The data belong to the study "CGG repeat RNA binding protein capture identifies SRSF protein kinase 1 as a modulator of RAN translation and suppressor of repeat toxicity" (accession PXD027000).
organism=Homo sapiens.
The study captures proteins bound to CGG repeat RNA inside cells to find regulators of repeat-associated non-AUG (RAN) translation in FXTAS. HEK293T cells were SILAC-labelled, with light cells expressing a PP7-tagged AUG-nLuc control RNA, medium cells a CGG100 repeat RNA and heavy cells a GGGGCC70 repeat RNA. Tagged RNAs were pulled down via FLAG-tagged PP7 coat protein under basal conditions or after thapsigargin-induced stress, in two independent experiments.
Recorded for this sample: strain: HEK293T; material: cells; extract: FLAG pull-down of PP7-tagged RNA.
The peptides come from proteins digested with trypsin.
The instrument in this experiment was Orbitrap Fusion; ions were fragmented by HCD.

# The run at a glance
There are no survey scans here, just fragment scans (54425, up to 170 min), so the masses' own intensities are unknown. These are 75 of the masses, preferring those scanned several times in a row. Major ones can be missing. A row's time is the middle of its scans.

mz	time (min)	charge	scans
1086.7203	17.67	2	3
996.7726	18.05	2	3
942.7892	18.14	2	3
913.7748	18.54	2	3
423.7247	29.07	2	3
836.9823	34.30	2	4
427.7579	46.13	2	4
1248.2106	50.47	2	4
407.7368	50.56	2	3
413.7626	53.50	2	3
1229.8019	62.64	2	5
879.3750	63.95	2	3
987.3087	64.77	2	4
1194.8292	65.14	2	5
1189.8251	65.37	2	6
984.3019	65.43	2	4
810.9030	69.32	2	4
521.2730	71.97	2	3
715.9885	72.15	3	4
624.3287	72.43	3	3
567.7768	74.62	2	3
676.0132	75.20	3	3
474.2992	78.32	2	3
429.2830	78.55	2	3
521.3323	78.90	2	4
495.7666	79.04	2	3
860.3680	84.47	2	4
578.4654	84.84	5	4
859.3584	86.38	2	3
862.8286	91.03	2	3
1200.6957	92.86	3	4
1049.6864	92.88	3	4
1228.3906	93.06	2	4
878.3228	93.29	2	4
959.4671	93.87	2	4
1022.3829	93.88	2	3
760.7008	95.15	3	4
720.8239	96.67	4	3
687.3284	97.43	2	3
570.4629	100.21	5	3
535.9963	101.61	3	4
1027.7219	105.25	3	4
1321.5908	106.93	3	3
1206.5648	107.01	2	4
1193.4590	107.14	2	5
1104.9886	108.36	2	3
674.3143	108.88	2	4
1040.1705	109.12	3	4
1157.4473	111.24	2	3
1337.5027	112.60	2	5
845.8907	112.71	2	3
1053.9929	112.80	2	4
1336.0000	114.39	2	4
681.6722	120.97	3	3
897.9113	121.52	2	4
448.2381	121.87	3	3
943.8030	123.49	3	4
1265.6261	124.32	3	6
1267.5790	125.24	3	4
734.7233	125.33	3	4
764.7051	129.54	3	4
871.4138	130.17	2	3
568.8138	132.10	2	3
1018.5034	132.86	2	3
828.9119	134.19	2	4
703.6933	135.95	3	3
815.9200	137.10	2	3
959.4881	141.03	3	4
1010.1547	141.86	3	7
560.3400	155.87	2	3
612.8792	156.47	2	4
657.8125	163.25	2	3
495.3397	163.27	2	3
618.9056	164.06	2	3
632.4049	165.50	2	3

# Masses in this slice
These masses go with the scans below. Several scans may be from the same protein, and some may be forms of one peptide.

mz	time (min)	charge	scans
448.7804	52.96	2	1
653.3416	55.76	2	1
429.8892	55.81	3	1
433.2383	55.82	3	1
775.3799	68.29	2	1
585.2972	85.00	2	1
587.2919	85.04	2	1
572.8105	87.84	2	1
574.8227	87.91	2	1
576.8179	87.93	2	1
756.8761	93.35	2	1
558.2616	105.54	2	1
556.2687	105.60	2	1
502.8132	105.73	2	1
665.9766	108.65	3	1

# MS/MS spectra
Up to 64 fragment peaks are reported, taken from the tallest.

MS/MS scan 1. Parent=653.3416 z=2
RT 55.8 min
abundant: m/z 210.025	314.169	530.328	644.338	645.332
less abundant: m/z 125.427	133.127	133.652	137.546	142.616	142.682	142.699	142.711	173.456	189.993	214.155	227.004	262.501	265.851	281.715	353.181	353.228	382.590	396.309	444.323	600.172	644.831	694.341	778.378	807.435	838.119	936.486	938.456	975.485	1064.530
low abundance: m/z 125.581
Assignment: QLQELEK[Label:13C(6)15N(2)]DER[Label:13C(6)15N(4)] 0.99
Protein: E3 ubiquitin-protein ligase TRIM21 (TRIM21, P19474)
Fragment matches: 214.155: a2, 314.169: y2, 353.181: b3-NH3, 644.338: precursor-H2O++, 644.831: precursor-NH3++, 645.332: precursor-NH3++ isotope, 694.341: y5, 807.435: y6, 936.486: y7, 975.485: b8-NH3, 1064.530: y8

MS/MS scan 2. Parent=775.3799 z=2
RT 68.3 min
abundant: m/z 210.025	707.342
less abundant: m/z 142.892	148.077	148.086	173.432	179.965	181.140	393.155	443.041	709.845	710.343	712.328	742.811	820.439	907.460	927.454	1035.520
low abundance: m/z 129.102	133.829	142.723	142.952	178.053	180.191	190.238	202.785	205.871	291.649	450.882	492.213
Assignment: LGDTQQSIPGNEER[Label:13C(6)] 0.90
Protein: E3 ubiquitin-protein ligase TRIM21 (TRIM21, P19474)
Fragment matches: 181.140: y1, 707.342: y6, 712.328: b7-H2O, 907.460: y8, 1035.520: y9

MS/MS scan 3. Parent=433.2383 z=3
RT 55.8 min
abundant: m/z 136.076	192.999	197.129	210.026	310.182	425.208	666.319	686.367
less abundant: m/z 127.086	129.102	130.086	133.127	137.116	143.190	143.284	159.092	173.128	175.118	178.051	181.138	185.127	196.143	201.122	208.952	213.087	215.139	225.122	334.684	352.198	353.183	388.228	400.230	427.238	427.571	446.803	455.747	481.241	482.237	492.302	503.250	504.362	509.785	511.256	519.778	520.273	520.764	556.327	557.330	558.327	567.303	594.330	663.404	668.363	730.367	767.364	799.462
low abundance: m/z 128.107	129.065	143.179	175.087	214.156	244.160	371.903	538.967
Assignment: QLQELEK[Label:2H(4)]DER[Label:13C(6)] 0.99
Protein: E3 ubiquitin-protein ligase TRIM21 (TRIM21, P19474)
Fragment matches: 181.138: y1, 214.156: a2, 225.122: b2-NH3, 310.182: y2, 334.684: y5-H2O++, 352.198: b3-H2O, 353.183: b3-NH3, 400.230: y6++, 425.208: y3, 427.238: precursor-H2O+++, 427.571: precursor-NH3+++, 455.747: y7-H2O++, 481.241: b4-H2O, 519.778: y8-H2O++, 520.273: y8-NH3++, 557.330: y4, 594.330: b5-H2O, 668.363: y5-H2O, 686.367: y5, 799.462: y6

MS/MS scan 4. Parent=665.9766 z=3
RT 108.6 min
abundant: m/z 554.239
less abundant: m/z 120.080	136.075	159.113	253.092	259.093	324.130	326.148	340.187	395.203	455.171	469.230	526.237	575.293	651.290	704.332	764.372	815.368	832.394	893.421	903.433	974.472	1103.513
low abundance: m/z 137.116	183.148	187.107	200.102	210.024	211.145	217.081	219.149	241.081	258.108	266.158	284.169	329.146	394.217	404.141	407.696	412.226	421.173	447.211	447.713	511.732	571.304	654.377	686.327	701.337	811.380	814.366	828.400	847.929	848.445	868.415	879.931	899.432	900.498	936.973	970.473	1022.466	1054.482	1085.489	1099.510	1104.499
Assignment: DHAMVPLEEAAQEYQEK[Label:13C(6)15N(2)] 0.99
Protein: E3 ubiquitin-protein ligase TRIM21 (TRIM21, P19474)
Fragment matches: 136.075: imm Y, 137.116: y1-H2O, 183.148: int(PL-CO), 200.102: int(AQ), 211.145: int(PL), 241.081: int(EE-H2O), 253.092: b2, 258.108: int(QE), 259.093: int(EE), 266.158: y2-H2O, 284.169: y2, 324.130: b3, 326.148: b6++, 329.146: int(AQE), 340.187: int(PLE), 394.217: y3-H2O, 395.203: y3-NH3, 407.696: y6-H2O++, 412.226: y3, 421.173: int(QEY), 447.211: b8++, 455.171: b4, 469.230: int(PLEE), 511.732: b9++, 554.239: b5, 575.293: y4, 651.290: b6, 686.327: y5-H2O, 704.332: y5, 764.372: b7, 814.366: y6-H2O, 815.368: y6-NH3, 828.400: y14-NH3++, 832.394: y6, 893.421: b8, 903.433: y7, 974.472: y8, 1022.466: b9, 1085.489: y9-H2O, 1103.513: y9

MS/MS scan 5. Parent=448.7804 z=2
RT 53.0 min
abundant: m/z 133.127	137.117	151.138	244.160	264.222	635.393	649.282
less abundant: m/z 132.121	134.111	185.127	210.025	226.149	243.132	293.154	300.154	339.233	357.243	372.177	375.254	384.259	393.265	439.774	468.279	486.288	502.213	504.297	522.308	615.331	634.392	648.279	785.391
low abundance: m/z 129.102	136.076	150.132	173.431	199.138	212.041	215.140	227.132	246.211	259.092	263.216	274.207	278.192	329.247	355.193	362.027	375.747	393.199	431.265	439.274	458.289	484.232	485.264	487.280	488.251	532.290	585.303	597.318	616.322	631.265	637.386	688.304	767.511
Assignment: EK[Label:2H(4)]IEELK[Label:2H(4)] 0.65 / K[Label:2H(4)]EIEELK[Label:2H(4)] 0.10
Fragment matches (first sequence): 133.127: y1-H2O, 134.111: y1-NH3, 151.138: y1, 215.140: int(IE-CO), 243.132: int(IE), 244.160: b2-H2O, 246.211: y2-H2O, 259.092: int(EE), 264.222: y2, 357.243: b3-H2O, 372.177: int(IEE), 375.254: b3, 375.747: y6-NH3++, 384.259: y6++, 393.265: y3, 439.774: precursor-H2O++, 485.264: int(IEEL), 486.288: b4-H2O, 504.297: b4, 522.308: y4, 615.331: b5-H2O, 635.393: y5, 767.511: y6

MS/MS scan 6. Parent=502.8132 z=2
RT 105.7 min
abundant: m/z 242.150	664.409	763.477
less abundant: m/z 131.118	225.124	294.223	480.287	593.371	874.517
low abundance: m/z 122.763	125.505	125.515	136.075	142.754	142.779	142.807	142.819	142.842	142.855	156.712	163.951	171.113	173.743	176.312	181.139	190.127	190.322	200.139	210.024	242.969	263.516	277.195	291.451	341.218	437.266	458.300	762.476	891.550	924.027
Assignment: LQVALGELR[Label:13C(6)] 0.99
Protein: E3 ubiquitin-protein ligase TRIM21 (TRIM21, P19474)
Fragment matches: 171.113: int(VA), 181.139: y1, 225.124: b2-NH3, 242.150: b2, 277.195: y2-NH3, 294.223: y2, 341.218: b3, 437.266: y8-H2O++, 480.287: y4, 593.371: y5, 664.409: y6, 763.477: y7, 874.517: y8-NH3

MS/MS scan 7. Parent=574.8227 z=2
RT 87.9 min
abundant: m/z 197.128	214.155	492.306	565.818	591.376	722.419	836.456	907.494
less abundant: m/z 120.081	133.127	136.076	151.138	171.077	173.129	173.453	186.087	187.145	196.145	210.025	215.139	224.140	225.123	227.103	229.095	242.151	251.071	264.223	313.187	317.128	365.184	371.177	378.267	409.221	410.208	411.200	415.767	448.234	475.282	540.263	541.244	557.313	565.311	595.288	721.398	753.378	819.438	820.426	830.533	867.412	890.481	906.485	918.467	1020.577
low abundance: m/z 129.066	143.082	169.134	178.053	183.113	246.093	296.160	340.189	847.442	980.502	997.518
Assignment: QLANMVNNLK[Label:2H(4)] 0.99
Protein: E3 ubiquitin-protein ligase TRIM21 (TRIM21, P19474)
Fragment matches: 133.127: y1-H2O, 151.138: y1, 186.087: int(AN), 214.155: a2, 224.140: b2-H2O, 225.123: b2-NH3, 229.095: int(NN), 242.151: b2, 246.093: int(NM), 264.223: y2, 296.160: b3-NH3, 313.187: b3, 317.128: int(ANM), 378.267: y3, 409.221: b4-H2O, 410.208: b4-NH3, 475.282: y4-NH3, 492.306: y4, 540.263: b5-H2O, 541.244: b5-NH3, 565.818: precursor-H2O++, 591.376: y5, 722.419: y6, 753.378: b7-H2O, 819.438: y7-NH3, 836.456: y7, 867.412: b8-H2O, 890.481: y8-NH3, 907.494: y8, 980.502: b9-H2O, 1020.577: y9

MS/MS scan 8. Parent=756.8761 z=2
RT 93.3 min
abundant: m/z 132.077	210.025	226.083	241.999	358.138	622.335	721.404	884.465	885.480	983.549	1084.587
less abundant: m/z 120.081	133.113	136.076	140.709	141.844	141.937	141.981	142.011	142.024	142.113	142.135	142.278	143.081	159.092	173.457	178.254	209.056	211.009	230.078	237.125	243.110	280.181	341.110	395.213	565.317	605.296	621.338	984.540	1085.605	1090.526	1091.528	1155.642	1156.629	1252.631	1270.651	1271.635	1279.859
Assignment: NQDATVYVGGLDEK[Label:2H(4)] 0.99
Protein: Splicing factor 3B subunit 4 (SF3B4, Q15427)
Fragment matches: 136.076: imm Y, 226.083: b2-NH3, 243.110: b2, 280.181: y2, 341.110: b3-NH3, 358.138: b3, 395.213: y3, 565.317: y5, 622.335: y6, 721.404: y7, 884.465: y8, 983.549: y9, 1084.587: y10, 1155.642: y11, 1252.631: y12-H2O, 1270.651: y12

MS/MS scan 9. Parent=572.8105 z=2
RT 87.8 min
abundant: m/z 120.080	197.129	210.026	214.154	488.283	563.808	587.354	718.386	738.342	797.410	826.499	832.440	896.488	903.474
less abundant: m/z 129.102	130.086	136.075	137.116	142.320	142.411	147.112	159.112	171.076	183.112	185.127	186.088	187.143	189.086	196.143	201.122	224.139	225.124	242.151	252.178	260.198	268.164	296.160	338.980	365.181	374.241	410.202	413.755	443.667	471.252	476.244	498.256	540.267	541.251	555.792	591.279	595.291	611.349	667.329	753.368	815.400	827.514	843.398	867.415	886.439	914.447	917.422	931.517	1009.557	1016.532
Relative to scan 7, this peptide measures about 4.02 Da lighter. Shared peaks include scan 7's b2. Moved by the same mass: scan 7's y1 to 147.112, y2 to 260.198, y3 to 374.241, y4 to 488.283, y5 to 587.354.
Assignment: QLANMVNNLK 0.99
Protein: E3 ubiquitin-protein ligase TRIM21 (TRIM21, P19474)
Fragment matches: 129.102: y1-H2O, 130.086: y1-NH3, 147.112: y1, 185.127: int(LA), 186.088: int(AN), 214.154: a2, 224.139: b2-H2O, 225.124: b2-NH3, 242.151: b2, 260.198: y2, 296.160: b3-NH3, 374.241: y3, 410.202: b4-NH3, 471.252: y4-NH3, 488.283: y4, 540.267: b5-H2O, 541.251: b5-NH3, 563.808: precursor-H2O++, 587.354: y5, 718.386: y6, 753.368: b7-H2O, 815.400: y7-NH3, 832.440: y7, 867.415: b8-H2O, 886.439: y8-NH3, 903.474: y8

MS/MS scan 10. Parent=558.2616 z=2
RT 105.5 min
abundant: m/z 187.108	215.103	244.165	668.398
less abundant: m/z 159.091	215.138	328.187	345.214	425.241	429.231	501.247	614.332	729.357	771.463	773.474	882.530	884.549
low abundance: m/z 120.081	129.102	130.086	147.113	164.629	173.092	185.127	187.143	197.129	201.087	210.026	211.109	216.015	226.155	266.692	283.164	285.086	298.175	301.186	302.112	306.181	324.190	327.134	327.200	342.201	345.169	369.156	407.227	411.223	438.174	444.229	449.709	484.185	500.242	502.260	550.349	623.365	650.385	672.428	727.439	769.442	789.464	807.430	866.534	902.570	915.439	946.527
Assignment: EAWDLGVC[Carbamidomethyl]R[Label:13C(6)15N(4)] 0.99
Protein: E3 ubiquitin-protein ligase TRIM21 (TRIM21, P19474)
Fragment matches: 159.091: imm W, 173.092: a2, 185.127: y1, 201.087: b2, 369.156: b3-H2O, 444.229: y3, 449.709: y7-NH3++, 484.185: b4-H2O, 501.247: y4, 614.332: y5, 729.357: y6, 915.439: y7

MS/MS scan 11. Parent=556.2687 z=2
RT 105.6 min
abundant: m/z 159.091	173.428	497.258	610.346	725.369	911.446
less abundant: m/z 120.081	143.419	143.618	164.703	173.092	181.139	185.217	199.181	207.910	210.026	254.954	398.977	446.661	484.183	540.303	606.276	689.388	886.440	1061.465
Relative to scan 10, the neutral mass is about 3.99 Da lighter. Moved by the same mass: that scan's y1 to 181.139, y4 to 497.258, y5 to 610.346, y6 to 725.369, y7 to 911.446.
Assignment: EAWDLGVC[Carbamidomethyl]R[Label:13C(6)] 0.99
Protein: E3 ubiquitin-protein ligase TRIM21 (TRIM21, P19474)
Fragment matches: 159.091: imm W, 173.092: a2, 181.139: y1, 484.183: b4-H2O, 497.258: y4, 610.346: y5, 725.369: y6, 911.446: y7

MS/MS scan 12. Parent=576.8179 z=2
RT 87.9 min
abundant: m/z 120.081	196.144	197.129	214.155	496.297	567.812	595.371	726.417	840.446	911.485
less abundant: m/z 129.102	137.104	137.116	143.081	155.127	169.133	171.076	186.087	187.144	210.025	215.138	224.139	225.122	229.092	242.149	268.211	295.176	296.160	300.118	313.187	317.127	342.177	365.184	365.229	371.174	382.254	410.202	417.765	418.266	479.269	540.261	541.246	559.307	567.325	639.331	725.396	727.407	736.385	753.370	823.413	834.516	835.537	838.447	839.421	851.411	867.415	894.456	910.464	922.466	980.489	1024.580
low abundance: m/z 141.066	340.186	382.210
Relative to scan 9, this peptide measures about 8.01 Da heavier. The peaks in common include scan 9's b2. Moved by the same mass: that scan's y1 to 155.127, y2 to 268.211, y3 to 382.254, y4 to 496.297, y5 to 595.371.
Assignment: QLANMVNNLK[Label:13C(6)15N(2)] 0.99
Protein: E3 ubiquitin-protein ligase TRIM21 (TRIM21, P19474)
Fragment matches: 137.116: y1-H2O, 155.127: y1, 186.087: int(AN), 214.155: a2, 224.139: b2-H2O, 225.122: b2-NH3, 229.092: int(NN), 242.149: b2, 268.211: y2, 295.176: b3-H2O, 296.160: b3-NH3, 313.187: b3, 317.127: int(ANM), 342.177: int(NNL), 365.229: y3-NH3, 382.254: y3, 410.202: b4-NH3, 479.269: y4-NH3, 496.297: y4, 540.261: b5-H2O, 541.246: b5-NH3, 567.812: precursor-H2O++, 595.371: y5, 639.331: b6-H2O, 753.370: b7-H2O, 823.413: y7-NH3, 840.446: y7, 867.415: b8-H2O, 894.456: y8-NH3, 911.485: y8, 980.489: b9-H2O, 1024.580: y9

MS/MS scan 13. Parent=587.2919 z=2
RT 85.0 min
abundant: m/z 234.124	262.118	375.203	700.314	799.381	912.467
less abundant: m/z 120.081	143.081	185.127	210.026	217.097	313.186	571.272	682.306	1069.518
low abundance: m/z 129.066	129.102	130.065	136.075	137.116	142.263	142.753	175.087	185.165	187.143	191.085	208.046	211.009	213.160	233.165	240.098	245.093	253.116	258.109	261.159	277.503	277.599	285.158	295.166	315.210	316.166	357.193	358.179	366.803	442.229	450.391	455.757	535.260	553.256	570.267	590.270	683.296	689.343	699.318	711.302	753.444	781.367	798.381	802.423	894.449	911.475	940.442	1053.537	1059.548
Assignment: NFLVEEEQR[Label:13C(6)15N(4)] 0.99
Protein: E3 ubiquitin-protein ligase TRIM21 (TRIM21, P19474)
Fragment matches: 120.081: imm F, 185.127: y1, 185.165: int(LV-CO), 213.160: int(LV), 233.165: int(FL-CO), 234.124: a2, 240.098: int(EQ-H2O), 245.093: b2-NH3, 258.109: int(EQ), 261.159: int(FL), 262.118: b2, 313.186: y2, 357.193: b3-H2O, 358.179: b3-NH3, 375.203: b3, 442.229: y3, 553.256: y4-H2O, 571.272: y4, 682.306: y5-H2O, 700.314: y5, 781.367: y6-H2O, 799.381: y6, 894.449: y7-H2O, 912.467: y7

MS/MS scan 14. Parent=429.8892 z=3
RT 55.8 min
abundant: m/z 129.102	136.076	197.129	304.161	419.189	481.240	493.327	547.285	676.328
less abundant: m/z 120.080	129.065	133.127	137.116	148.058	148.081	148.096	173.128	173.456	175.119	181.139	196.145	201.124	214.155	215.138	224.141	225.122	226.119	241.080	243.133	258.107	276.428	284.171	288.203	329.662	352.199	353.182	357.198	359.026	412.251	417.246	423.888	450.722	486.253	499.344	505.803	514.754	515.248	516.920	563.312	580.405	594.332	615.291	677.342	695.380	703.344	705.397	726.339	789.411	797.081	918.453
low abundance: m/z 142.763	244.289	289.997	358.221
Against scan 3, this peptide measures about 10.05 Da lighter. Moved by the same mass: that scan's y4 to 547.285, y5 to 676.328, y6 to 789.411.
Assignment: QLQELEKDER 0.99
Protein: E3 ubiquitin-protein ligase TRIM21 (TRIM21, P19474)
Fragment matches: 175.119: y1, 214.155: a2, 224.141: b2-H2O, 225.122: b2-NH3, 304.161: y2, 329.662: y5-H2O++, 352.199: b3-H2O, 353.182: b3-NH3, 419.189: y3, 423.888: precursor-H2O+++, 450.722: y7-H2O++, 481.240: b4-H2O, 486.253: int(LEKD), 514.754: y8-H2O++, 515.248: y8-NH3++, 547.285: y4, 676.328: y5, 789.411: y6, 918.453: y7

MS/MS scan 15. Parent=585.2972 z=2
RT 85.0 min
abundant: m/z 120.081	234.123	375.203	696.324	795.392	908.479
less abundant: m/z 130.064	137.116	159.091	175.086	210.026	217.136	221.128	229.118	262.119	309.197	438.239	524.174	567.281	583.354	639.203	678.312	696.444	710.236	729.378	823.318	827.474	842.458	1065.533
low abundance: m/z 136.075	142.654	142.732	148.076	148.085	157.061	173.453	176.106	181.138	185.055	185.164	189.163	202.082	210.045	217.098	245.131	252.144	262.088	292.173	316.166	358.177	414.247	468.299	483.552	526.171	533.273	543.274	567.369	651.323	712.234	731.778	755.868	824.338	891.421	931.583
Against scan 13, the neutral mass is about 3.99 Da lighter. The peaks in common include scan 13's b2 and b3. Shifted by that mass: that scan's y1 to 181.138, y2 to 309.197, y3 to 438.239, y4 to 567.281, y5 to 696.324.
Assignment: NFLVEEEQR[Label:13C(6)] 0.99
Protein: E3 ubiquitin-protein ligase TRIM21 (TRIM21, P19474)
Fragment matches: 120.081: imm F, 181.138: y1, 229.118: int(VE), 234.123: a2, 262.119: b2, 292.173: y2-NH3, 309.197: y2, 358.177: b3-NH3, 375.203: b3, 438.239: y3, 567.281: y4, 678.312: y5-H2O, 696.324: y5, 795.392: y6, 908.479: y7

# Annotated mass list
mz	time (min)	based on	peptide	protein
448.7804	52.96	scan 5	EK[Label:2H(4)]IEELK[Label:2H(4)] (uncertain)	-
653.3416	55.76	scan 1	QLQELEK[Label:13C(6)15N(2)]DER[Label:13C(6)15N(4)]	TRIM21
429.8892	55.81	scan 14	QLQELEKDER	TRIM21
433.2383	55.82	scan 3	QLQELEK[Label:2H(4)]DER[Label:13C(6)]	TRIM21
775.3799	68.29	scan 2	LGDTQQSIPGNEER[Label:13C(6)]	TRIM21
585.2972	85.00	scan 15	NFLVEEEQR[Label:13C(6)]	TRIM21
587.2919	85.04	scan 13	NFLVEEEQR[Label:13C(6)15N(4)]	TRIM21
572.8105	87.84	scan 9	QLANMVNNLK	TRIM21
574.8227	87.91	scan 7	QLANMVNNLK[Label:2H(4)]	TRIM21
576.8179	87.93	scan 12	QLANMVNNLK[Label:13C(6)15N(2)]	TRIM21
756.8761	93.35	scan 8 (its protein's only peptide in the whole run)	NQDATVYVGGLDEK[Label:2H(4)]	SF3B4 (rests on one peptide)
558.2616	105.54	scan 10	EAWDLGVC[Carbamidomethyl]R[Label:13C(6)15N(4)]	TRIM21
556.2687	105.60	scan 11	EAWDLGVC[Carbamidomethyl]R[Label:13C(6)]	TRIM21
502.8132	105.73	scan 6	LQVALGELR[Label:13C(6)]	TRIM21
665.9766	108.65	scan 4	DHAMVPLEEAAQEYQEK[Label:13C(6)15N(2)]	TRIM21

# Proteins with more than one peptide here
- Scans 1, 2, 3, 4, 6, 7, 9, 10, 11, 12, 13, 14 and 15: 7 peptides of E3 ubiquitin-protein ligase TRIM21 (TRIM21, P19474). These scans cover residues 68-77, 122-147, 187-205, 311-324 and 352-360 of its 475 residues.